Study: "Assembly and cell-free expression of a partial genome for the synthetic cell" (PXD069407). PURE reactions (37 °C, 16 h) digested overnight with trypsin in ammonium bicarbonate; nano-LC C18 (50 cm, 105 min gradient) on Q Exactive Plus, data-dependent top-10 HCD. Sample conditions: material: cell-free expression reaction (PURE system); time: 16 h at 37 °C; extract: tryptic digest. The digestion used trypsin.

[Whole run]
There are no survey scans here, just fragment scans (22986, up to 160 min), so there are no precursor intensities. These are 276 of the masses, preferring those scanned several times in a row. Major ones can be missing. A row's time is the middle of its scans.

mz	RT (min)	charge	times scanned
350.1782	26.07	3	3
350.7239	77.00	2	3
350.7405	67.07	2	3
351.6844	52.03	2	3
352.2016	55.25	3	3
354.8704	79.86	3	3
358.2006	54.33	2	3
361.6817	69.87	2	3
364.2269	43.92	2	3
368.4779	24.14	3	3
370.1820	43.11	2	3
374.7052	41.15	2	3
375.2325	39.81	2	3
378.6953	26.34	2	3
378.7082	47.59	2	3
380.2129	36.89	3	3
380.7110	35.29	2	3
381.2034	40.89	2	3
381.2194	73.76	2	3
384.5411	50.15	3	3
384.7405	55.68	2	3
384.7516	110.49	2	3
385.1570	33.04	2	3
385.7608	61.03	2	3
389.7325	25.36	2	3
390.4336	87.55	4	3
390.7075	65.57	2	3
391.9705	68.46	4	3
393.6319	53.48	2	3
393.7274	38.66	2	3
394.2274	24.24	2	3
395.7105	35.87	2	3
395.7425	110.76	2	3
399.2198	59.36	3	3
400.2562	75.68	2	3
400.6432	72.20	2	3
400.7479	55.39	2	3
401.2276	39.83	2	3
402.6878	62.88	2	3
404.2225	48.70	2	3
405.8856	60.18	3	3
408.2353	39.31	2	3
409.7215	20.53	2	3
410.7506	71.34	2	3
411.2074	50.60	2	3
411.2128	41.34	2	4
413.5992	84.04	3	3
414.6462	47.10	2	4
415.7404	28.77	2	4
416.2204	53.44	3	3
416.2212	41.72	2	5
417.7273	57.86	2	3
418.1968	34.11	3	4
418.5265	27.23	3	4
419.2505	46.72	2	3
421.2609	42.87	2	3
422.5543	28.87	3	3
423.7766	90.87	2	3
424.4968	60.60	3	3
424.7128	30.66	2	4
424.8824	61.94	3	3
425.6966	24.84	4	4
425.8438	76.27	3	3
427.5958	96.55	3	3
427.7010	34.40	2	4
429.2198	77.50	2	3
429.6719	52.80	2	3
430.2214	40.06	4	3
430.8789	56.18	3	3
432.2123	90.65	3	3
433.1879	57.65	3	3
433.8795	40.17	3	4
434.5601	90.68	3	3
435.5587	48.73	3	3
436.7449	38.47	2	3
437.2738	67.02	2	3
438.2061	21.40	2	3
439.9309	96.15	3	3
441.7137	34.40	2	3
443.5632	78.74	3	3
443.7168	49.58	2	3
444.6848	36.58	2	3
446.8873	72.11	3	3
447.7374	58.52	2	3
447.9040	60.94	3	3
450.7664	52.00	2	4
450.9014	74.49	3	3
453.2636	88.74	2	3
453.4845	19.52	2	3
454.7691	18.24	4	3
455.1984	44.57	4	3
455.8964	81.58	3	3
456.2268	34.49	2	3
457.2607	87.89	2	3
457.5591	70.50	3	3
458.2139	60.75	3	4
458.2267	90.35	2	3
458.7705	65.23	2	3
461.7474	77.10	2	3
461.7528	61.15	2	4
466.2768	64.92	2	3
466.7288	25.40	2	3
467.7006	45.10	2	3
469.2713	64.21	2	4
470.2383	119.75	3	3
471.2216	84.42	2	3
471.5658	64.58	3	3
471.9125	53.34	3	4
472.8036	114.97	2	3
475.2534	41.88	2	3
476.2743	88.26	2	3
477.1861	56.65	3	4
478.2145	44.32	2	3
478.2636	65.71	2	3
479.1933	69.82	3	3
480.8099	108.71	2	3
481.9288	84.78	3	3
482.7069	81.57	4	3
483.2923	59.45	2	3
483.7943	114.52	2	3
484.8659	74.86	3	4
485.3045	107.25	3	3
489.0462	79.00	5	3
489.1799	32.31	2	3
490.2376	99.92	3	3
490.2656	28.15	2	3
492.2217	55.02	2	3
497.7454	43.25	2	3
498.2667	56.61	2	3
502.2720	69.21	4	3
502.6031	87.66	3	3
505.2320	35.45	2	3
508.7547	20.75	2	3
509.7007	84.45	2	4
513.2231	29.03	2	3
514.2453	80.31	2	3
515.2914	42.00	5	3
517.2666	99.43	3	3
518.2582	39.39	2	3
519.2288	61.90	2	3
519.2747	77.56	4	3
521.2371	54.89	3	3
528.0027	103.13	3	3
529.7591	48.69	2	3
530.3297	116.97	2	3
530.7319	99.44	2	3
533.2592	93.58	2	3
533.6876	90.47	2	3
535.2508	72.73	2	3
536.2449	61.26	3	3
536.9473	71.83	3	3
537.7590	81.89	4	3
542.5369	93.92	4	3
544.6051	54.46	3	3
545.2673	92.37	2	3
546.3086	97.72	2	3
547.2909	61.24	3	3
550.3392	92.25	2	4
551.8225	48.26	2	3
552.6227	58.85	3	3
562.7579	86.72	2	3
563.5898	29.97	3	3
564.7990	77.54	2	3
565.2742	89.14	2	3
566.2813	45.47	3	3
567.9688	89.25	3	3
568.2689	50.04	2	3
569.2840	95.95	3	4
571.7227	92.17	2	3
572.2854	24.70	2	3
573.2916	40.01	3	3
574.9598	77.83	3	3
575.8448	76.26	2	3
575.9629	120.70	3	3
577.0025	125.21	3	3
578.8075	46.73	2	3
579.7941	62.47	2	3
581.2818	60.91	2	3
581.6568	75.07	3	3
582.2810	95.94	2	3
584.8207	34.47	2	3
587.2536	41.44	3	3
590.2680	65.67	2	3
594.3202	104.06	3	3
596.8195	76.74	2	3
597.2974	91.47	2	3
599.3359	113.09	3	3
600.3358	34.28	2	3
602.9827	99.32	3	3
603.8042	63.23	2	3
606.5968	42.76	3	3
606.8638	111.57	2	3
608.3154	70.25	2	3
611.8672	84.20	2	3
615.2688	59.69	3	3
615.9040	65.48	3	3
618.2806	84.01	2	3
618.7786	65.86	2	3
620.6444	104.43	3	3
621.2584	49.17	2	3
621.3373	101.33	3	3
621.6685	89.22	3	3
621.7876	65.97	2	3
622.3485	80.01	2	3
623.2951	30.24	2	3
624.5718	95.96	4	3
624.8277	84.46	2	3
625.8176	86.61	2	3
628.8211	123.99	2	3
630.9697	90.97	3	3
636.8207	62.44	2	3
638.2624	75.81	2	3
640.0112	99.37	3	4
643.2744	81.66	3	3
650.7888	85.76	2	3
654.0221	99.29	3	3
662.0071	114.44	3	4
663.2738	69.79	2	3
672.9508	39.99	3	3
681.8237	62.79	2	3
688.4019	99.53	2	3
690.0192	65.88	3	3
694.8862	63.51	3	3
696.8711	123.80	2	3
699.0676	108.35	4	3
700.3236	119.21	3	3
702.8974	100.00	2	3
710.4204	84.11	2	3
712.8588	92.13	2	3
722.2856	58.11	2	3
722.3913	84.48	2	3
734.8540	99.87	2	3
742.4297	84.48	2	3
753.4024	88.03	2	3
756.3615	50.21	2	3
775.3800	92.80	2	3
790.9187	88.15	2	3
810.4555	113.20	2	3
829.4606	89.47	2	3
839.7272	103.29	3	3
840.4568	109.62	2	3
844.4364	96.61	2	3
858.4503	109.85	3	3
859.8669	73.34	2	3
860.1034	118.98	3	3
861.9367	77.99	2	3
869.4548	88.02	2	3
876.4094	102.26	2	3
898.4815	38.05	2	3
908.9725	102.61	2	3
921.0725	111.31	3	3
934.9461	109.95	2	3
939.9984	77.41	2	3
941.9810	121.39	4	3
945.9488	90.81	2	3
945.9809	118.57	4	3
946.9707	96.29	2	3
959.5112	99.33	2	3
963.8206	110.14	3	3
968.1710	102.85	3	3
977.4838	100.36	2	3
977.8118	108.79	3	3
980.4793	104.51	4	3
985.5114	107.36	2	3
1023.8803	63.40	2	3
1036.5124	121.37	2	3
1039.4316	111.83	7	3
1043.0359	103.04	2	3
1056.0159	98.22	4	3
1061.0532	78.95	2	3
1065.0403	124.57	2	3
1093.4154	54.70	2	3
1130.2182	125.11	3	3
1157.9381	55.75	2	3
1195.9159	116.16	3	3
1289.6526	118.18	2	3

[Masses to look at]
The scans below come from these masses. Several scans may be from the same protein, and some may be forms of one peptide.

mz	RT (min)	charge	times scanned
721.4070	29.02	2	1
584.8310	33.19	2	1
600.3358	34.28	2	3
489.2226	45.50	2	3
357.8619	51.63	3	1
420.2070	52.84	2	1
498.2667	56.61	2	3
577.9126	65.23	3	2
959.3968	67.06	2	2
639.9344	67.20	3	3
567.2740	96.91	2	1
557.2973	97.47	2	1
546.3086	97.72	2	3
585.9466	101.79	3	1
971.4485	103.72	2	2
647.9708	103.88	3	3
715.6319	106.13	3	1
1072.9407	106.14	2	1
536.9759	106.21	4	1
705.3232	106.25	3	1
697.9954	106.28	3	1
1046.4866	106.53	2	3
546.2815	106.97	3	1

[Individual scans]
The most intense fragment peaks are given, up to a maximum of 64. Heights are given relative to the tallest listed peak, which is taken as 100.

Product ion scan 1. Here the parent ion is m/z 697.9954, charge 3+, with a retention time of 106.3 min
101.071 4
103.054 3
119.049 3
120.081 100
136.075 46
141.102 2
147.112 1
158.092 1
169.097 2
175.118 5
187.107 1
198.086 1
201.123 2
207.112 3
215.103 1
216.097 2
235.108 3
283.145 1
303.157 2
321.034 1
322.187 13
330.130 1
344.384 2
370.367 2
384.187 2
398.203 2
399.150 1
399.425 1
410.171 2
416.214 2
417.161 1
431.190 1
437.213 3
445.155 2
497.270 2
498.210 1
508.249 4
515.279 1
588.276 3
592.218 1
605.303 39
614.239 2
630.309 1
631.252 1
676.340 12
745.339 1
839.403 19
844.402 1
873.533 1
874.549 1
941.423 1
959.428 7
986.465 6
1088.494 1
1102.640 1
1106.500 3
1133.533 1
Annotation:
| m/z | ion |
|---|---|
| 175.118 | y1 |
| 322.187 | y2 |
| 437.213 | y3 |
| 508.249 | y4 |
| 605.303 | y5 |
| 303.157 | y5^2+ |
| 676.340 | y6 |
| 839.403 | y7 |
| 986.465 | y8 |
| 1133.533 | y9 |
| 201.123 | b2 |
| 416.214 | b4 |
| 515.279 | b5 |
| 630.309 | b6 |
| 745.339 | b7 |
| 844.402 | b8 |
| 959.428 | b9 |
| 1106.500 | b10 |
| 158.092 | y1-NH3 |
| 588.276 | y5-NH3 |
| 398.203 | b4-H2O |
| 497.270 | b5-H2O |
| 941.423 | b9-H2O |
| 1088.494 | b10-H2O |
| 141.102 | internal-AP-CO |
| 169.097 | internal-AP |
| 187.107 | internal-SV |
| 198.086 | internal-SQ-H2O |
| 207.112 | internal-YA-CO |
| 215.103 | internal-VD |
| 216.097 | internal-SQ |
| 235.108 | internal-YA |
| 330.130 | internal-VDD |
| 410.171 | internal-DFF |
| 417.161 | internal-SVDD |
| 431.190 | internal-PADF |
| 445.155 | internal-DDVD |
| 101.071 | imm Q |
| 120.081 | imm F |
| 136.075 | imm Y |
ID: ISQSVDDVDFFYAPADFR 0.99
From: CDP-diacylglycerol--serine O-phosphatidyltransferase PssA (pssA, P23830, Escherichia coli)

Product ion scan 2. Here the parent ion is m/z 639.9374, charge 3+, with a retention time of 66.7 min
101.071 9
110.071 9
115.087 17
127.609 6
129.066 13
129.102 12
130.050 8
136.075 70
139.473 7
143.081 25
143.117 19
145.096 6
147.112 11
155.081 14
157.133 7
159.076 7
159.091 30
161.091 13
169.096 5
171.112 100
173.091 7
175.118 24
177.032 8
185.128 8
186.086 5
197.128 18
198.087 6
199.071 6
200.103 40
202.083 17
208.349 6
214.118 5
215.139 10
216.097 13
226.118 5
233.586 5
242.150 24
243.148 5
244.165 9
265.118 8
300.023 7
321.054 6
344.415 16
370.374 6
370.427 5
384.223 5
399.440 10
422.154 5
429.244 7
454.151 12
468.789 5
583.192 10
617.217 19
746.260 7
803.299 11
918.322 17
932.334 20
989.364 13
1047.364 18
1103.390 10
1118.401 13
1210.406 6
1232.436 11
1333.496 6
Annotation:
| m/z | ion |
|---|---|
| 175.118 | y1 |
| 583.192 | y2 |
| 746.260 | y3 |
| 932.334 | y4 |
| 1047.364 | y5 |
| 1118.401 | y6 |
| 1232.436 | y7 |
| 1333.496 | y8 |
| 803.299 | y11^2+ |
| 171.112 | b2 |
| 242.150 | b3 |
| 384.223 | b5 |
| 143.117 | a2 |
| 101.071 | internal-GA-CO |
| 115.087 | internal-AA-CO |
| 129.066 | internal-GA |
| 143.081 | internal-AA |
| 159.076 | internal-AS |
| 186.086 | internal-NA |
| 198.087 | internal-NT-H2O |
| 200.103 | internal-GAA |
| 202.083 | internal-SN |
| 214.118 | internal-AAA |
| 216.097 | internal-NT |
| 136.075 | imm Y |
| 159.091 | imm W |
ID: IGAAASNTNADWYC(gsh)R 0.90
From: CDP-diacylglycerol--serine O-phosphatidyltransferase PssA (pssA, P23830, Escherichia coli)

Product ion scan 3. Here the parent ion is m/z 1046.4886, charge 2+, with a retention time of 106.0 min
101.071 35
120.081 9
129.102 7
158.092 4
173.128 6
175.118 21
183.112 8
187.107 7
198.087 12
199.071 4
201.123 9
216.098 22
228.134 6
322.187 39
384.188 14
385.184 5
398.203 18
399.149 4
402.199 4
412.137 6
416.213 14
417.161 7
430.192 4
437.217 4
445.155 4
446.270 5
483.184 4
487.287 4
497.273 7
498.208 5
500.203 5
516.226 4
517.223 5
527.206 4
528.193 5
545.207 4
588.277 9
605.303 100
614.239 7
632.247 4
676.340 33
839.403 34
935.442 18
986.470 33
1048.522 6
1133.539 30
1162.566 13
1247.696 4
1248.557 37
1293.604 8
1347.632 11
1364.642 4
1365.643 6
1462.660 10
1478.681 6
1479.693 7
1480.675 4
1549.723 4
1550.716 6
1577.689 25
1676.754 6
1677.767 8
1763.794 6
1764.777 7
The same neutral mass as scan 1, at another charge and at about the same time. The peaks in common include that scan's y1, y2, y3, y5, y6, y7, y8 and y9.
Annotation:
| m/z | ion |
|---|---|
| 175.118 | y1 |
| 322.187 | y2 |
| 437.217 | y3 |
| 605.303 | y5 |
| 676.340 | y6 |
| 839.403 | y7 |
| 986.470 | y8 |
| 1133.539 | y9 |
| 1248.557 | y10 |
| 1347.632 | y11 |
| 1462.660 | y12 |
| 1577.689 | y13 |
| 1676.754 | y14 |
| 1763.794 | y15 |
| 201.123 | b2 |
| 416.213 | b4 |
| 158.092 | y1-NH3 |
| 588.277 | y5-NH3 |
| 183.112 | b2-H2O |
| 398.203 | b4-H2O |
| 497.273 | b5-H2O |
| 173.128 | a2 |
| 187.107 | internal-SV |
| 198.087 | internal-SQ-H2O |
| 216.098 | internal-SQ |
| 402.199 | internal-SQSV |
| 417.161 | internal-SVDD |
| 430.192 | internal-QSVD |
| 445.155 | internal-DDVD |
| 101.071 | imm Q |
| 120.081 | imm F |
| 1677.767 | y14 13C |
ID: ISQSVDDVDFFYAPADFR 0.99
From: CDP-diacylglycerol--serine O-phosphatidyltransferase PssA (pssA, P23830, Escherichia coli)

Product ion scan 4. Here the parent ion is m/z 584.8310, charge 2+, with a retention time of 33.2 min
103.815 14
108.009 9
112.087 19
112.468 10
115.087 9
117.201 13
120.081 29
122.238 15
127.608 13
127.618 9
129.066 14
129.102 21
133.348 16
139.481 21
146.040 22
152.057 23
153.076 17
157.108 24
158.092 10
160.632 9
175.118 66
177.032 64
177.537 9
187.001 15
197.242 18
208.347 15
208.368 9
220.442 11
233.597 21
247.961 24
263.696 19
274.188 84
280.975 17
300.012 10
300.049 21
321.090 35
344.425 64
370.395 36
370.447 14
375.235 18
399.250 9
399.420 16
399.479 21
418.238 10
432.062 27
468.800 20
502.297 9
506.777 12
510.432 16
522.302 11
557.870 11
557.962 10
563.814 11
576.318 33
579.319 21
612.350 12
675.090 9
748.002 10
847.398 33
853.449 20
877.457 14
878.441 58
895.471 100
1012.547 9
Annotation:
| m/z | ion |
|---|---|
| 175.118 | y1 |
| 274.188 | y2 |
| 502.297 | y4 |
| 1012.547 | y8 |
| 506.777 | y8^2+ |
| 895.471 | b7 |
| 157.108 | y1-H2O |
| 158.092 | y1-NH3 |
| 877.457 | b7-H2O |
| 878.441 | b7-NH3 |
| 576.318 | prec-NH3^2+ |
| 112.087 | imm R-NH3 |
ID: RQRPELDVR 0.98
From: CDP-diacylglycerol--serine O-phosphatidyltransferase PssA (pssA, P23830, Escherichia coli)

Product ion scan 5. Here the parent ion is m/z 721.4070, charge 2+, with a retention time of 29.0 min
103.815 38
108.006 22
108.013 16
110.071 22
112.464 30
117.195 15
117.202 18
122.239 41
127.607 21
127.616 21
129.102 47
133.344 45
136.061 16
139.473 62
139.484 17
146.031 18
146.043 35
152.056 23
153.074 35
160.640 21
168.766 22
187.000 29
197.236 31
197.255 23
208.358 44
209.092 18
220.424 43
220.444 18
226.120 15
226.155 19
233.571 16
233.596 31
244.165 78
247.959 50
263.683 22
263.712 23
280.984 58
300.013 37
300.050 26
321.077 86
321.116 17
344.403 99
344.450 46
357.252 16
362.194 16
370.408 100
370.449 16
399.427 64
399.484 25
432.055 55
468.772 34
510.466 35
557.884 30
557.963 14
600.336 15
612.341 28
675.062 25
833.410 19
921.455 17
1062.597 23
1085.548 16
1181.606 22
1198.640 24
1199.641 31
Annotation:
| m/z | ion |
|---|---|
| 244.165 | y2 |
| 357.252 | y3 |
| 1062.597 | y9 |
| 1199.641 | y10 |
| 600.336 | y10^2+ |
| 1085.548 | b9 |
| 1198.640 | b10 |
| 129.102 | y1-H2O |
| 226.155 | y2-H2O |
| 226.120 | b2-NH3 |
| 362.194 | b3-H2O |
| 1181.606 | b10-NH3 |
| 110.071 | imm H |
ID: NKHQQHLAQLPK 0.90
From: CDP-diacylglycerol--serine O-phosphatidyltransferase PssA (pssA, P23830, Escherichia coli)

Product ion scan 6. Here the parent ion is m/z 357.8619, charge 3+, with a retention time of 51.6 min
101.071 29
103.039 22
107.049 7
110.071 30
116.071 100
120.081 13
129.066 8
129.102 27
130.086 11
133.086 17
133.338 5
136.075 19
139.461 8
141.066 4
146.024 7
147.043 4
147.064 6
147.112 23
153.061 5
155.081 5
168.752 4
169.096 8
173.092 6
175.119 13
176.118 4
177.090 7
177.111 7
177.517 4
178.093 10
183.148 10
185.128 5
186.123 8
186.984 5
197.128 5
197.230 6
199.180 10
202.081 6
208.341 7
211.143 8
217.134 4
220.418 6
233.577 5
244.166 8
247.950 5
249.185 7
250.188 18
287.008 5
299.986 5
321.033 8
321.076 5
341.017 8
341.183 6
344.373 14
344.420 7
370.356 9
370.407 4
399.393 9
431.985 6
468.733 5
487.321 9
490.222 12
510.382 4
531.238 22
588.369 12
Annotation: no assignments
ID: none found

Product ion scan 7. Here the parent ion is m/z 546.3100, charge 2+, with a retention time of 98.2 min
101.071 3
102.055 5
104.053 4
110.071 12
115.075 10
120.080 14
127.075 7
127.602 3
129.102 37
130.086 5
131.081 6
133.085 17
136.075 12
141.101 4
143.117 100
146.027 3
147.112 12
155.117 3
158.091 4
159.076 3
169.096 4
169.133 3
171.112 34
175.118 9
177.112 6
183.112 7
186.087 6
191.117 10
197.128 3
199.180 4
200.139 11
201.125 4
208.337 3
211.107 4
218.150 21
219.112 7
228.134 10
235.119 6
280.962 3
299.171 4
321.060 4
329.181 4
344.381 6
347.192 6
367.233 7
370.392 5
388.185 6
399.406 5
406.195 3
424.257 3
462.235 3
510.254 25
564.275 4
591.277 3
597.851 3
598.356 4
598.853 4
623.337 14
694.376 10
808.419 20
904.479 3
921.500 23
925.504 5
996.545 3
Annotation:
| m/z | ion |
|---|---|
| 147.112 | y1 |
| 218.150 | y2 |
| 347.192 | y3 |
| 510.254 | y4 |
| 623.337 | y5 |
| 694.376 | y6 |
| 808.419 | y7 |
| 921.500 | y8 |
| 171.112 | b2 |
| 129.102 | y1-H2O |
| 130.086 | y1-NH3 |
| 200.139 | y2-H2O |
| 201.125 | y2-NH3 |
| 329.181 | y3-H2O |
| 904.479 | y8-NH3 |
| 143.117 | a2 |
| 158.091 | internal-NA-CO |
| 186.087 | internal-NA |
| 228.134 | internal-LN |
| 299.171 | internal-LNA |
| 388.185 | internal-LYE-H2O |
| 406.195 | internal-LYE |
| 462.235 | internal-NALY |
| 102.055 | imm E |
| 136.075 | imm Y |
ID: GILNALYEAK 0.99
From: CDP-diacylglycerol--serine O-phosphatidyltransferase PssA (pssA, P23830, Escherichia coli)

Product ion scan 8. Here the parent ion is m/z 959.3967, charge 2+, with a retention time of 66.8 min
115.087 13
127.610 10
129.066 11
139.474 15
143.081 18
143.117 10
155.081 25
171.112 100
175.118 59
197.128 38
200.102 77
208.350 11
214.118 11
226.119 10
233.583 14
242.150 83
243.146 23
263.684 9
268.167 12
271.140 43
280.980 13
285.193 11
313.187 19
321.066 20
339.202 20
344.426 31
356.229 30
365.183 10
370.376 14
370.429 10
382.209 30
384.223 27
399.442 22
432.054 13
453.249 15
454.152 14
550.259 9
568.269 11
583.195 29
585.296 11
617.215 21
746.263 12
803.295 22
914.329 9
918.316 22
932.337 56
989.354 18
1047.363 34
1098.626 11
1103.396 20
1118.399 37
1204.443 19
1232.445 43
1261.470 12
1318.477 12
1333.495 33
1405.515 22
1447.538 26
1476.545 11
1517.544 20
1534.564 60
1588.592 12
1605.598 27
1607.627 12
Same neutral mass as scan 2, in a different charge state and at about the same time. The peaks in common include that scan's y2, y3, y4, y5, y6, y7, y8 and y11^2+.
Annotation:
| m/z | ion |
|---|---|
| 175.118 | y1 |
| 583.195 | y2 |
| 746.263 | y3 |
| 932.337 | y4 |
| 1047.363 | y5 |
| 1118.399 | y6 |
| 1232.445 | y7 |
| 1333.495 | y8 |
| 1447.538 | y9 |
| 1534.564 | y10 |
| 1605.598 | y11 |
| 803.295 | y11^2+ |
| 171.112 | b2 |
| 242.150 | b3 |
| 313.187 | b4 |
| 384.223 | b5 |
| 585.296 | b7 |
| 914.329 | y4-H2O |
| 1517.544 | y10-NH3 |
| 1588.592 | y11-NH3 |
| 453.249 | b6-H2O |
| 568.269 | b7-NH3 |
| 143.117 | a2 |
| 285.193 | a4 |
| 356.229 | a5 |
| 115.087 | internal-AA-CO |
| 129.066 | internal-GA |
| 143.081 | internal-AA |
| 200.102 | internal-GAA |
| 214.118 | internal-AAA |
| 271.140 | internal-GAAA |
ID: IGAAASNTNADWYC(gsh)R 0.90
From: CDP-diacylglycerol--serine O-phosphatidyltransferase PssA (pssA, P23830, Escherichia coli)

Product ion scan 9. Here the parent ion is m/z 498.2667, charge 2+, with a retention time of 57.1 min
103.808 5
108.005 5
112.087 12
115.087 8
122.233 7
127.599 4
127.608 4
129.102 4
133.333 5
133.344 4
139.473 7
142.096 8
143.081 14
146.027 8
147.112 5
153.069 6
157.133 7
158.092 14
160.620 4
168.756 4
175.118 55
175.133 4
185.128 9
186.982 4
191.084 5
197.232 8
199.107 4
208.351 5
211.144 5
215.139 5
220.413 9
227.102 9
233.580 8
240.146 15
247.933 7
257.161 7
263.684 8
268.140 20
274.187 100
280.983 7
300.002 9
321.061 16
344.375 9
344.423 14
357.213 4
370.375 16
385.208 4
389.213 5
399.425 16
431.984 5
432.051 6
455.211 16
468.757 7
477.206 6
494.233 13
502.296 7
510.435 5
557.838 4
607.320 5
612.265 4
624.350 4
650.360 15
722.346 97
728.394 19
Relative to scan 4, the neutral mass is about 173.13 Da lighter. Recurring here: that scan's y1, y2 and y4. Shifted by that mass: that scan's b7 to 722.346 (b6 here).
Annotation:
| m/z | ion |
|---|---|
| 175.118 | y1 |
| 274.187 | y2 |
| 389.213 | y3 |
| 502.296 | y4 |
| 728.394 | y6 |
| 268.140 | b2 |
| 494.233 | b4 |
| 607.320 | b5 |
| 722.346 | b6 |
| 158.092 | y1-NH3 |
| 257.161 | y2-NH3 |
| 477.206 | b4-NH3 |
| 240.146 | a2 |
| 199.107 | internal-PE-CO |
| 227.102 | internal-PE |
| 455.211 | internal-PELD |
| 112.087 | imm R-NH3 |
ID: (pyro)-QRPELDVR 0.99
From: CDP-diacylglycerol--serine O-phosphatidyltransferase PssA (pssA, P23830, Escherichia coli)

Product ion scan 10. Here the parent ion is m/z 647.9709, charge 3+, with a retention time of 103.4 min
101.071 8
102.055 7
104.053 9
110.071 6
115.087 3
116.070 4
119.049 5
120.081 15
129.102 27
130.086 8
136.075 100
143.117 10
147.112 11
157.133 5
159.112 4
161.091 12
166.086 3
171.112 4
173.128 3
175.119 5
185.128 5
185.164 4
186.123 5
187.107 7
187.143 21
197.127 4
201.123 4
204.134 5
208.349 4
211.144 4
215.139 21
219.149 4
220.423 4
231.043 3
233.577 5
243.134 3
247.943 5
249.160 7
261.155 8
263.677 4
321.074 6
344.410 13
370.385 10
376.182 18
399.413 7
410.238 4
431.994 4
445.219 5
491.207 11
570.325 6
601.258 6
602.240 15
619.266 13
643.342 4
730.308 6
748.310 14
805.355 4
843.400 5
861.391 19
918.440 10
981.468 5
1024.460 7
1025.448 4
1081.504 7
Annotation:
| m/z | ion |
|---|---|
| 147.112 | y1 |
| 204.134 | y2 |
| 261.155 | y3 |
| 376.182 | y4 |
| 491.207 | y5 |
| 619.266 | y6 |
| 748.310 | y7 |
| 861.391 | y8 |
| 1024.460 | y9 |
| 805.355 | b5 |
| 918.440 | b6 |
| 1081.504 | b7 |
| 129.102 | y1-H2O |
| 130.086 | y1-NH3 |
| 186.123 | y2-H2O |
| 187.107 | y2-NH3 |
| 601.258 | y6-H2O |
| 602.240 | y6-NH3 |
| 143.117 | internal-VA-CO |
| 157.133 | internal-AL-CO |
| 171.112 | internal-VA |
| 185.128 | internal-AL |
| 215.139 | internal-LE-CO |
| 243.134 | internal-LE |
| 101.071 | imm Q |
| 102.055 | imm E |
| 136.075 | imm Y |
ID: IC(gsh)IVALYLEQDDGGK 0.85
From: CDP-diacylglycerol--serine O-phosphatidyltransferase PssA (pssA, P23830, Escherichia coli)

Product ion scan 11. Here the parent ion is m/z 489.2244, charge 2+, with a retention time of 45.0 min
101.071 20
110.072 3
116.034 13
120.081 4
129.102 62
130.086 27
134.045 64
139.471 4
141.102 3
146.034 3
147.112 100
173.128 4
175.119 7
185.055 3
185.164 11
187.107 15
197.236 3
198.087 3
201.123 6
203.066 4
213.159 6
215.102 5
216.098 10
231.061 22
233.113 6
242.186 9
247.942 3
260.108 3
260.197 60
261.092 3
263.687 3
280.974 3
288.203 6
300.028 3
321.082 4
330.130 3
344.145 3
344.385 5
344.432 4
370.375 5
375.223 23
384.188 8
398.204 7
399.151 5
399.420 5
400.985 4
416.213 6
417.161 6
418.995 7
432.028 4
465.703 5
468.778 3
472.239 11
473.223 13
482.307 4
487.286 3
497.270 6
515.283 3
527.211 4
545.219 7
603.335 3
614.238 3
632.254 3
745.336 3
Compared with scan 1, the neutral mass is about 1114.53 Da lighter. The peaks in common include that scan's b2, b4, b5 and b7.
Annotation:
| m/z | ion |
|---|---|
| 134.045 | y1 |
| 233.113 | y2 |
| 201.123 | b2 |
| 416.213 | b4 |
| 515.283 | b5 |
| 745.336 | b7 |
| 116.034 | y1-H2O |
| 215.102 | y2-H2O |
| 330.130 | y3-H2O |
| 398.204 | b4-H2O |
| 497.270 | b5-H2O |
| 173.128 | a2 |
| 487.286 | a5 |
| 101.071 | imm Q |
ID: ISQSVDDVD 0.99
From: CDP-diacylglycerol--serine O-phosphatidyltransferase PssA (pssA, P23830, Escherichia coli)

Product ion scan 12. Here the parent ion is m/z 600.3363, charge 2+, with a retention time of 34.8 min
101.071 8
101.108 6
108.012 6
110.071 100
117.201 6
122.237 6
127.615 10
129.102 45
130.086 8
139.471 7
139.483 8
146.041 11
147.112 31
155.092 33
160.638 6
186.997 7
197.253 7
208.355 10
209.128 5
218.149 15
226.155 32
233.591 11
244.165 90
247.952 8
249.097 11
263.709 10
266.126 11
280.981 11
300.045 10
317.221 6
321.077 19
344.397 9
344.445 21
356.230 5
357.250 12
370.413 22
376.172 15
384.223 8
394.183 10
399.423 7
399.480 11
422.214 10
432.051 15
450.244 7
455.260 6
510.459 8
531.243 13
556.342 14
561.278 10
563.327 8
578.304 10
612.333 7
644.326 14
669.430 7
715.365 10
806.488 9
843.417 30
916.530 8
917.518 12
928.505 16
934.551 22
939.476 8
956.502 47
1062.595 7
Compared with scan 5, the neutral mass is about 242.14 Da lighter. Shared peaks include scan 5's y2, y3 and y9. Shifted by that mass: scan 5's b9 to 843.417 (b7 here), b10 to 956.502 (b8 here).
Annotation:
| m/z | ion |
|---|---|
| 147.112 | y1 |
| 244.165 | y2 |
| 357.250 | y3 |
| 556.342 | y5 |
| 669.430 | y6 |
| 806.488 | y7 |
| 934.551 | y8 |
| 1062.595 | y9 |
| 266.126 | b2 |
| 394.183 | b3 |
| 531.243 | b4 |
| 644.326 | b5 |
| 715.365 | b6 |
| 843.417 | b7 |
| 422.214 | b7^2+ |
| 956.502 | b8 |
| 129.102 | y1-H2O |
| 130.086 | y1-NH3 |
| 226.155 | y2-H2O |
| 917.518 | y8-NH3 |
| 249.097 | b2-NH3 |
| 376.172 | b3-H2O |
| 939.476 | b8-NH3 |
| 928.505 | a8 |
| 450.244 | internal-QHLA |
| 101.071 | imm Q |
| 101.108 | imm K |
| 110.071 | imm H |
ID: HQQHLAQLPK 0.99
From: CDP-diacylglycerol--serine O-phosphatidyltransferase PssA (pssA, P23830, Escherichia coli)

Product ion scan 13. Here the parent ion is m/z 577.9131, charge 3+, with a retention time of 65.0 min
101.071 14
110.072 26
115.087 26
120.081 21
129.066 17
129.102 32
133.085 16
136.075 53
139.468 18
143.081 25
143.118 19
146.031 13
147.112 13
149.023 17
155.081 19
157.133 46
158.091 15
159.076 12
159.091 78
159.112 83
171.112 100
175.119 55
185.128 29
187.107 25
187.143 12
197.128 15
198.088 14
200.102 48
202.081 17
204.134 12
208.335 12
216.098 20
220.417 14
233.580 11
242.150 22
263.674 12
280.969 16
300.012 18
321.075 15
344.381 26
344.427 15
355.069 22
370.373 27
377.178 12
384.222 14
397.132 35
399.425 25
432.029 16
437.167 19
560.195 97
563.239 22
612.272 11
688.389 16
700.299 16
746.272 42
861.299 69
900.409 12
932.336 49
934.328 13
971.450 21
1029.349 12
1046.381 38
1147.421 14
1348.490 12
Against scan 8, this peptide measures about 186.06 Da lighter. The peaks in common include scan 8's b2, b3, b5 and y1. Moved by the same mass: scan 8's y2 to 397.132, y3 to 560.195, y4 to 746.272, y5 to 861.299, y6 to 932.336.
Annotation:
| m/z | ion |
|---|---|
| 175.119 | y1 |
| 397.132 | y2 |
| 560.195 | y3 |
| 746.272 | y4 |
| 861.299 | y5 |
| 932.336 | y6 |
| 1046.381 | y7 |
| 1147.421 | y8 |
| 1348.490 | y10 |
| 171.112 | b2 |
| 242.150 | b3 |
| 384.222 | b5 |
| 158.091 | y1-NH3 |
| 1029.349 | y7-NH3 |
| 143.118 | a2 |
| 101.071 | internal-GA-CO |
| 115.087 | internal-AA-CO |
| 129.066 | internal-GA |
| 143.081 | internal-AA |
| 159.076 | internal-AS |
| 198.088 | internal-NT-H2O |
| 200.102 | internal-GAA |
| 202.081 | internal-SN |
| 216.098 | internal-NT |
| 136.075 | imm Y |
| 159.091 | imm W |
ID: IGAAASNTNADWYC(cys)R 0.90
From: CDP-diacylglycerol--serine O-phosphatidyltransferase PssA (pssA, P23830, Escherichia coli)

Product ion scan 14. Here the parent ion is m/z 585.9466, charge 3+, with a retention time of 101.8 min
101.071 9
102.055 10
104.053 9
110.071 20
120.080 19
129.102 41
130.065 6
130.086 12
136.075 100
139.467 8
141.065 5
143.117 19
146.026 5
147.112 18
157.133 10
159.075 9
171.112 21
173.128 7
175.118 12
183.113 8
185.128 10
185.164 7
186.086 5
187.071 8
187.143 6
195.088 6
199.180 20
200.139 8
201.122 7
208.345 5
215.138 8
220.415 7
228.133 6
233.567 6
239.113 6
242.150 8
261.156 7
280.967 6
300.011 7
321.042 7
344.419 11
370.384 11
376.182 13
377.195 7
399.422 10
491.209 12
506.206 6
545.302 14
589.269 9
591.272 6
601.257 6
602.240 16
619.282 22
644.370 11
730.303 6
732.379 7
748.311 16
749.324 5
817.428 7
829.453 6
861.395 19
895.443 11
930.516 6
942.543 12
Compared with scan 10, this peptide measures about 186.07 Da lighter. Recurring here: that scan's y1, y3, y4, y5, y7 and y8. Moved by the same mass: that scan's b6 to 732.379, b7 to 895.443.
Annotation:
| m/z | ion |
|---|---|
| 147.112 | y1 |
| 261.156 | y3 |
| 376.182 | y4 |
| 491.209 | y5 |
| 748.311 | y7 |
| 861.395 | y8 |
| 732.379 | b6 |
| 895.443 | b7 |
| 129.102 | y1-H2O |
| 130.086 | y1-NH3 |
| 601.257 | y6-H2O |
| 602.240 | y6-NH3 |
| 730.303 | y7-H2O |
| 101.071 | imm Q |
| 102.055 | imm E |
| 136.075 | imm Y |
ID: IC(cys)IVALYLEQDDGGK 0.85
From: CDP-diacylglycerol--serine O-phosphatidyltransferase PssA (pssA, P23830, Escherichia coli)

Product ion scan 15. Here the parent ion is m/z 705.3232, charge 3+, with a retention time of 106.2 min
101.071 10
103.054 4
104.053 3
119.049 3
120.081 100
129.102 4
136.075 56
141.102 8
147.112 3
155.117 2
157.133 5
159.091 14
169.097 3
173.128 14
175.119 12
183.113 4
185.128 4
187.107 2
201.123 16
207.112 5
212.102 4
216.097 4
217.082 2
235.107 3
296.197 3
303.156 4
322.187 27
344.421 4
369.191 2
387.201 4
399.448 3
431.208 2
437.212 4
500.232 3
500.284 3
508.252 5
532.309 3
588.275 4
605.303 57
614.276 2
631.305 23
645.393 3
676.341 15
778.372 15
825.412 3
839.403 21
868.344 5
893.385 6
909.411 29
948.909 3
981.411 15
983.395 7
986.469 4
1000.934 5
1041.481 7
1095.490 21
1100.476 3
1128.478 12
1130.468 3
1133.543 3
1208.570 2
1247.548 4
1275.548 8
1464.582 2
Against scan 1, the neutral mass is about 21.98 Da heavier. The peaks in common include scan 1's y3, y4, y5, y5^2+, y6, y7, y8 and y9. Shifted by that mass: that scan's b9 to 981.411, b10 to 1128.478.
Annotation:
| m/z | ion |
|---|---|
| 175.119 | y1 |
| 322.187 | y2 |
| 437.212 | y3 |
| 508.252 | y4 |
| 605.303 | y5 |
| 303.156 | y5^2+ |
| 676.341 | y6 |
| 839.403 | y7 |
| 986.469 | y8 |
| 1133.543 | y9 |
| 893.385 | y15^2+ |
| 1000.934 | y17^2+ |
| 201.123 | b2 |
| 981.411 | b9 |
| 1128.478 | b10 |
| 1275.548 | b11 |
| 588.275 | y5-NH3 |
| 948.909 | y16-NH3^2+ |
| 183.113 | b2-H2O |
| 173.128 | a2 |
| 1247.548 | a11 |
| 141.102 | internal-AP-CO |
| 169.097 | internal-AP |
| 187.107 | internal-SV |
| 207.112 | internal-YA-CO |
| 216.097 | internal-SQ |
| 235.107 | internal-YA |
| 101.071 | imm Q |
| 120.081 | imm F |
| 136.075 | imm Y |
ID: ISQSVDDVDFFYAPADFR plus a sodium ion in place of a proton (+21.982 Da), site not determined 0.90
From: CDP-diacylglycerol--serine O-phosphatidyltransferase PssA (pssA, P23830, Escherichia coli)

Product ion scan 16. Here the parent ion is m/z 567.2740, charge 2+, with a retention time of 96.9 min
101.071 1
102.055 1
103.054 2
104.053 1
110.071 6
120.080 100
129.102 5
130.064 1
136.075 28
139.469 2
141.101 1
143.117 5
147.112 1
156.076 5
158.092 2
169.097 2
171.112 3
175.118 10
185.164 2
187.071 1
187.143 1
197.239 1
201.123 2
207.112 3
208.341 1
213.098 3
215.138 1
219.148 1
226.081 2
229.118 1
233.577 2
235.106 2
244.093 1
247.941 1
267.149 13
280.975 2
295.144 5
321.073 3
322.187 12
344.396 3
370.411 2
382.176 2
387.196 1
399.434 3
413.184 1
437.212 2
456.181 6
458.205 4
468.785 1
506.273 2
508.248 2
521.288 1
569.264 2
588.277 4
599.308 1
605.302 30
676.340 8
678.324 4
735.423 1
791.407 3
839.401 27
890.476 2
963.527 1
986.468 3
Against scan 3, this peptide measures about 958.43 Da lighter. The peaks in common include that scan's y1, y2, y3, y5, y6, y7 and y8.
Annotation:
| m/z | ion |
|---|---|
| 175.118 | y1 |
| 322.187 | y2 |
| 437.212 | y3 |
| 508.248 | y4 |
| 605.302 | y5 |
| 676.340 | y6 |
| 839.401 | y7 |
| 986.468 | y8 |
| 295.144 | b2 |
| 458.205 | b3 |
| 158.092 | y1-NH3 |
| 588.277 | y5-NH3 |
| 267.149 | a2 |
| 141.101 | internal-AP-CO |
| 169.097 | internal-AP |
| 187.071 | internal-AD |
| 207.112 | internal-YA-CO |
| 235.106 | internal-YA |
| 382.176 | internal-FYA |
| 120.080 | imm F |
| 136.075 | imm Y |
ID: FFYAPADFR 0.99
From: CDP-diacylglycerol--serine O-phosphatidyltransferase PssA (pssA, P23830, Escherichia coli)

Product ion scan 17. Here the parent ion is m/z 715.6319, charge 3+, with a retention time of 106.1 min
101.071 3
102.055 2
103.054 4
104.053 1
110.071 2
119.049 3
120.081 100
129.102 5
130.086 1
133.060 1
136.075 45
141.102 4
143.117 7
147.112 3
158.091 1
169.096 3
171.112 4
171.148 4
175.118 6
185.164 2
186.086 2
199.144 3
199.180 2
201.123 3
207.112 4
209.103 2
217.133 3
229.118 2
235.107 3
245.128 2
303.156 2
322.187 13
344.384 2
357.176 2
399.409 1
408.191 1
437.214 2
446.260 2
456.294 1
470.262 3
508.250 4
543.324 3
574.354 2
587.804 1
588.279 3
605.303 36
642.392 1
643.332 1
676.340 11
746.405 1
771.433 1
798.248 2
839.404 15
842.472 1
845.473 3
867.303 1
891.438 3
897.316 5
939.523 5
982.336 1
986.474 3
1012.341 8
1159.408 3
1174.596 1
Compared with scan 1, this peptide measures about 52.91 Da heavier. Shared peaks include scan 1's y2, y3, y4, y5, y5^2+, y6, y7 and y8. Moved by the same mass: scan 1's b7 to 798.248, b8 to 897.316, b9 to 1012.341, b10 to 1159.408.
Annotation:
| m/z | ion |
|---|---|
| 175.118 | y1 |
| 322.187 | y2 |
| 437.214 | y3 |
| 508.250 | y4 |
| 605.303 | y5 |
| 303.156 | y5^2+ |
| 676.340 | y6 |
| 839.404 | y7 |
| 986.474 | y8 |
| 201.123 | b2 |
| 798.248 | b7 |
| 897.316 | b8 |
| 1012.341 | b9 |
| 1159.408 | b10 |
| 158.091 | y1-NH3 |
| 588.279 | y5-NH3 |
| 141.102 | internal-AP-CO |
| 169.096 | internal-AP |
| 207.112 | internal-YA-CO |
| 235.107 | internal-YA |
| 101.071 | imm Q |
| 120.081 | imm F |
| 136.075 | imm Y |
ID: ISQSVDDVDFFYAPADFR + an iron(III) ion in place of three protons (+52.911 Da) (site open) 0.90
From: CDP-diacylglycerol--serine O-phosphatidyltransferase PssA (pssA, P23830, Escherichia coli)

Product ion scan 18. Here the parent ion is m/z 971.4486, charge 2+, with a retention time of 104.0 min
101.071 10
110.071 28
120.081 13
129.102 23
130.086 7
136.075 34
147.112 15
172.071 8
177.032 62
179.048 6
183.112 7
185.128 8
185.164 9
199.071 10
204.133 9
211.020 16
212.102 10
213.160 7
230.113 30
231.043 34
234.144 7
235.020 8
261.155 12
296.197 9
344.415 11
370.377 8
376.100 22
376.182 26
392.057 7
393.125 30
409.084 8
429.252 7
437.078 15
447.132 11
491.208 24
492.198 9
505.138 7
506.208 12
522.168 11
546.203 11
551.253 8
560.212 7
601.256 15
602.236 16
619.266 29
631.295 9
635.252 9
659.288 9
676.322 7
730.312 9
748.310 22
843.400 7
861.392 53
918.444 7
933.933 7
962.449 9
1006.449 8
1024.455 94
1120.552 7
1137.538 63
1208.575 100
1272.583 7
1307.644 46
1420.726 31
The same neutral mass as scan 10, in a different charge state. Shared peaks include scan 10's y2, y3, y4, y5, y6, y7, y8 and y9.
Annotation:
| m/z | ion |
|---|---|
| 147.112 | y1 |
| 204.133 | y2 |
| 261.155 | y3 |
| 376.182 | y4 |
| 491.208 | y5 |
| 619.266 | y6 |
| 748.310 | y7 |
| 861.392 | y8 |
| 1024.455 | y9 |
| 1137.538 | y10 |
| 1208.575 | y11 |
| 1307.644 | y12 |
| 1420.726 | y13 |
| 522.168 | b2 |
| 635.252 | b3 |
| 918.444 | b6 |
| 129.102 | y1-H2O |
| 130.086 | y1-NH3 |
| 601.256 | y6-H2O |
| 602.236 | y6-NH3 |
| 1006.449 | y9-H2O |
| 962.449 | prec-H2O^2+ |
| 185.128 | internal-AL |
| 185.164 | internal-IV-CO |
| 213.160 | internal-IV |
| 101.071 | imm Q |
| 136.075 | imm Y |
ID: IC(gsh)IVALYLEQDDGGK 0.90
From: CDP-diacylglycerol--serine O-phosphatidyltransferase PssA (pssA, P23830, Escherichia coli)

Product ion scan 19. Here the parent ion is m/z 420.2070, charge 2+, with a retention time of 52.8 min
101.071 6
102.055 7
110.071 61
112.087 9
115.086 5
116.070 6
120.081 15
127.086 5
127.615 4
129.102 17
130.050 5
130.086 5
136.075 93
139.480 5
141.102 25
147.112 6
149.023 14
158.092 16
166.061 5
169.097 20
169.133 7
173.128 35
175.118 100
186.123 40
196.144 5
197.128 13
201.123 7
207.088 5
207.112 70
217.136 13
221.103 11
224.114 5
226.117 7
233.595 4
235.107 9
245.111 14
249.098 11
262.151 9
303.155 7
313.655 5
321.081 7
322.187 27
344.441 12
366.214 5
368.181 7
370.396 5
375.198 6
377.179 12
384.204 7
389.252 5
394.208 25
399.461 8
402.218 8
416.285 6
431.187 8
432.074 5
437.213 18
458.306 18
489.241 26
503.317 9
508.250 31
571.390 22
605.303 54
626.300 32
Relative to scan 16, this peptide measures about 294.13 Da lighter. Shared peaks include that scan's y1, y2, y3, y4 and y5.
Annotation:
| m/z | ion |
|---|---|
| 175.118 | y1 |
| 322.187 | y2 |
| 437.213 | y3 |
| 508.250 | y4 |
| 605.303 | y5 |
| 303.155 | y5^2+ |
| 235.107 | b2 |
| 158.092 | y1-NH3 |
| 207.112 | a2 |
| 141.102 | internal-AP-CO |
| 169.097 | internal-AP |
| 112.087 | imm R-NH3 |
| 120.081 | imm F |
| 136.075 | imm Y |
ID: YAPADFR 0.98
From: CDP-diacylglycerol--serine O-phosphatidyltransferase PssA (pssA, P23830, Escherichia coli)

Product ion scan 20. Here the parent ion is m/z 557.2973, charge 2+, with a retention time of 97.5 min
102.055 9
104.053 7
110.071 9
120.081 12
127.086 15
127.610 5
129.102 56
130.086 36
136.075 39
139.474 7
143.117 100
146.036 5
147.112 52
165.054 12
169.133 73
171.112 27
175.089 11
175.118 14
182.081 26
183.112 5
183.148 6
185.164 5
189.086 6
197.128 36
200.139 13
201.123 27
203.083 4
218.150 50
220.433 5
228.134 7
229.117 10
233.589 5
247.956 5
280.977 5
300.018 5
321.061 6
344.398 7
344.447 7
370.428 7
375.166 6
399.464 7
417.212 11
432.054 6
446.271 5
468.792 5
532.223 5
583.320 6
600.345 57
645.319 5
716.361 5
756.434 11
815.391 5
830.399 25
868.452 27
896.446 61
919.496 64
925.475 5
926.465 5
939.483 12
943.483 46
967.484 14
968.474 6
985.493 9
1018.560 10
Against scan 7, the neutral mass is about 21.97 Da heavier. Recurring here: scan 7's b2, y1 and y2. Shifted by that mass: that scan's y5 to 645.319, y6 to 716.361, y7 to 830.399, y8 to 943.483.
Annotation:
| m/z | ion |
|---|---|
| 147.112 | y1 |
| 218.150 | y2 |
| 645.319 | y5 |
| 716.361 | y6 |
| 830.399 | y7 |
| 943.483 | y8 |
| 171.112 | b2 |
| 896.446 | b8 |
| 967.484 | b9 |
| 129.102 | y1-H2O |
| 130.086 | y1-NH3 |
| 200.139 | y2-H2O |
| 201.123 | y2-NH3 |
| 925.475 | y8-H2O |
| 926.465 | y8-NH3 |
| 143.117 | a2 |
| 868.452 | a8 |
| 939.483 | a9 |
| 228.134 | internal-LN |
| 136.075 | imm Y |
ID: GILNALYEAK with a sodium ion in place of a proton (+21.982 Da) (unlocalised) 0.90
From: CDP-diacylglycerol--serine O-phosphatidyltransferase PssA (pssA, P23830, Escherichia coli)

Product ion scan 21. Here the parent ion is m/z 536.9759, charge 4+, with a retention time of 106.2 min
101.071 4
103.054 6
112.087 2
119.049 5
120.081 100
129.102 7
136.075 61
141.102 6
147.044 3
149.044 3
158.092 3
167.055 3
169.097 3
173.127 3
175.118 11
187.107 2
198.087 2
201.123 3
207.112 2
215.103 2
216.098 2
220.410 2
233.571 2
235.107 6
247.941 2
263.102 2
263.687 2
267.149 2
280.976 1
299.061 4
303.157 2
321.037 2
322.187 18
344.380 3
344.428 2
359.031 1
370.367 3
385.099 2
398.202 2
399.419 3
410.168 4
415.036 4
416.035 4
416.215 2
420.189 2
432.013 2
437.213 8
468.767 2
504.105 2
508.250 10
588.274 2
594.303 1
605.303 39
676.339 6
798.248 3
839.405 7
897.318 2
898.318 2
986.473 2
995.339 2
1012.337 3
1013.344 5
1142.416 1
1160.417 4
Same neutral mass as scan 17, at another charge and at about the same time. Shared peaks include that scan's y2, y3, y4, y5, y5^2+, y6, y7 and y8.
Annotation:
| m/z | ion |
|---|---|
| 175.118 | y1 |
| 322.187 | y2 |
| 437.213 | y3 |
| 508.250 | y4 |
| 605.303 | y5 |
| 303.157 | y5^2+ |
| 676.339 | y6 |
| 839.405 | y7 |
| 986.473 | y8 |
| 201.123 | b2 |
| 416.215 | b4 |
| 798.248 | b7 |
| 897.318 | b8 |
| 1012.337 | b9 |
| 158.092 | y1-NH3 |
| 420.189 | y3-NH3 |
| 588.274 | y5-NH3 |
| 398.202 | b4-H2O |
| 173.127 | a2 |
| 141.102 | internal-AP-CO |
| 169.097 | internal-AP |
| 187.107 | internal-SV |
| 198.087 | internal-SQ-H2O |
| 207.112 | internal-YA-CO |
| 215.103 | internal-DV |
| 216.098 | internal-SQ |
| 235.107 | internal-YA |
| 263.102 | internal-DF |
| 410.168 | internal-DFF |
| 101.071 | imm Q |
| 112.087 | imm R-NH3 |
| 120.081 | imm F |
| 136.075 | imm Y |
ID: ISQSVDDVDFFYAPADFR + an iron(III) ion in place of three protons (+52.911 Da) (site open) 0.90
From: CDP-diacylglycerol--serine O-phosphatidyltransferase PssA (pssA, P23830, Escherichia coli)

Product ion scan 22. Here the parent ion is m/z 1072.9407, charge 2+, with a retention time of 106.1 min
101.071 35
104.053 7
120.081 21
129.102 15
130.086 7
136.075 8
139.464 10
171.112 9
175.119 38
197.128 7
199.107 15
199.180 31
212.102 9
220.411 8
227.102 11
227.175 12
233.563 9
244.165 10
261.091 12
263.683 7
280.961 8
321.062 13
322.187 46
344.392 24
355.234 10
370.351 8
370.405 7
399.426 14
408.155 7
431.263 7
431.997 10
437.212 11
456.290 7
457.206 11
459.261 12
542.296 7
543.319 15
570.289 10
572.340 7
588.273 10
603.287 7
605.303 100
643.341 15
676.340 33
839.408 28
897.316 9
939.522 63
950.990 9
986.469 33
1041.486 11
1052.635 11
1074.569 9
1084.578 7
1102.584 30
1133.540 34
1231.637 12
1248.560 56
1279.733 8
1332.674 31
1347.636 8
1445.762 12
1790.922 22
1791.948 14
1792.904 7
The same neutral mass as scan 17, in a different charge state and at about the same time. The peaks in common include scan 17's b8, y1, y2, y3, y5, y6, y7 and y8.
Annotation:
| m/z | ion |
|---|---|
| 175.119 | y1 |
| 322.187 | y2 |
| 437.212 | y3 |
| 605.303 | y5 |
| 676.340 | y6 |
| 839.408 | y7 |
| 986.469 | y8 |
| 1133.540 | y9 |
| 1248.560 | y10 |
| 1347.636 | y11 |
| 897.316 | b8 |
| 588.273 | y5-NH3 |
| 101.071 | imm Q |
| 120.081 | imm F |
| 136.075 | imm Y |
ID: ISQSVDDVDFFYAPADFR and an iron(III) ion in place of three protons (+52.911 Da), position not fixed by the fragments 0.90
From: CDP-diacylglycerol--serine O-phosphatidyltransferase PssA (pssA, P23830, Escherichia coli)

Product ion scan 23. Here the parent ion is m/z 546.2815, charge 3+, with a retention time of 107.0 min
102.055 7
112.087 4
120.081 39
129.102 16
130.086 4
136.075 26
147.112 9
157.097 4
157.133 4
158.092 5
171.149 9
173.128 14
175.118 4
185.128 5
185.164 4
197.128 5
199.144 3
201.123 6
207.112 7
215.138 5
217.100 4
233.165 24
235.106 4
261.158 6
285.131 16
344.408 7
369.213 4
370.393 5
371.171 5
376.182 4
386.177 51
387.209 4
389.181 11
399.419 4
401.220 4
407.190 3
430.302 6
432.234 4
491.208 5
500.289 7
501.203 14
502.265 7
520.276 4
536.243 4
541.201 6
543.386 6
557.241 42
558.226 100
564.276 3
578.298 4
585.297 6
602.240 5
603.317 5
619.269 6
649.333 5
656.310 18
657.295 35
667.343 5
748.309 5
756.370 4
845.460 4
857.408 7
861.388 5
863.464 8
Relative to scan 14, the neutral mass is about 119.00 Da lighter. Shared peaks include scan 14's y1, y3, y4, y5, y7 and y8.
Annotation:
| m/z | ion |
|---|---|
| 147.112 | y1 |
| 261.158 | y3 |
| 376.182 | y4 |
| 491.208 | y5 |
| 619.269 | y6 |
| 748.309 | y7 |
| 861.388 | y8 |
| 217.100 | b2 |
| 500.289 | b5 |
| 129.102 | y1-H2O |
| 130.086 | y1-NH3 |
| 602.240 | y6-NH3 |
| 102.055 | imm E |
| 136.075 | imm Y |
ID: ICIVALYLEQDDGGK 0.90
From: CDP-diacylglycerol--serine O-phosphatidyltransferase PssA (pssA, P23830, Escherichia coli)

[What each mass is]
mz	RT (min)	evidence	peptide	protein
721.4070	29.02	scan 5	NKHQQHLAQLPK	pssA
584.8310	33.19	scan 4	RQRPELDVR	pssA
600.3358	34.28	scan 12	HQQHLAQLPK	pssA
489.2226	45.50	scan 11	ISQSVDDVD	pssA
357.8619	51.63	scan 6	not assigned	-
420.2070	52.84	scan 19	YAPADFR	pssA
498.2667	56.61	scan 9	(pyro)-QRPELDVR	pssA
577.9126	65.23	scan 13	IGAAASNTNADWYC(cys)R	pssA
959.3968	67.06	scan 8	IGAAASNTNADWYC(gsh)R	pssA
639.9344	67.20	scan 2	IGAAASNTNADWYC(gsh)R	pssA
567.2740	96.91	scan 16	FFYAPADFR	pssA
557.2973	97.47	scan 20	GILNALYEAK with a sodium ion in place of a proton (+21.982 Da); the site is not settled	pssA
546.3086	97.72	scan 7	GILNALYEAK	pssA
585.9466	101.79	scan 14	IC(cys)IVALYLEQDDGGK	pssA
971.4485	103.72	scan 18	IC(gsh)IVALYLEQDDGGK	pssA
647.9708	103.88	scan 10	IC(gsh)IVALYLEQDDGGK	pssA
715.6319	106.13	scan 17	ISQSVDDVDFFYAPADFR and an iron(III) ion in place of three protons (+52.911 Da), position not fixed by the fragments	pssA
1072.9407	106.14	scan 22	ISQSVDDVDFFYAPADFR and an iron(III) ion in place of three protons (+52.911 Da), position not fixed by the fragments	pssA
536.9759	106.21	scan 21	ISQSVDDVDFFYAPADFR + an iron(III) ion in place of three protons (+52.911 Da) (site open)	pssA
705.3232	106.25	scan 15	ISQSVDDVDFFYAPADFR, carrying a sodium ion in place of a proton (+21.982 Da) at an undetermined site	pssA
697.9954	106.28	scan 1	ISQSVDDVDFFYAPADFR	pssA
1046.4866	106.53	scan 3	ISQSVDDVDFFYAPADFR	pssA
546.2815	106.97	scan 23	ICIVALYLEQDDGGK	pssA

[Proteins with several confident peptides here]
- Scans 1, 2, 3, 4, 5, 7, 8, 9, 10, 11, 12, 13, 14, 15, 16, 17, 18, 19, 20, 21, 22 and 23: 11 peptides of CDP-diacylglycerol--serine O-phosphatidyltransferase PssA (pssA, P23830, Escherichia coli). These scans cover residues 8-37, 51-84 and 97-111 of its 451 residues.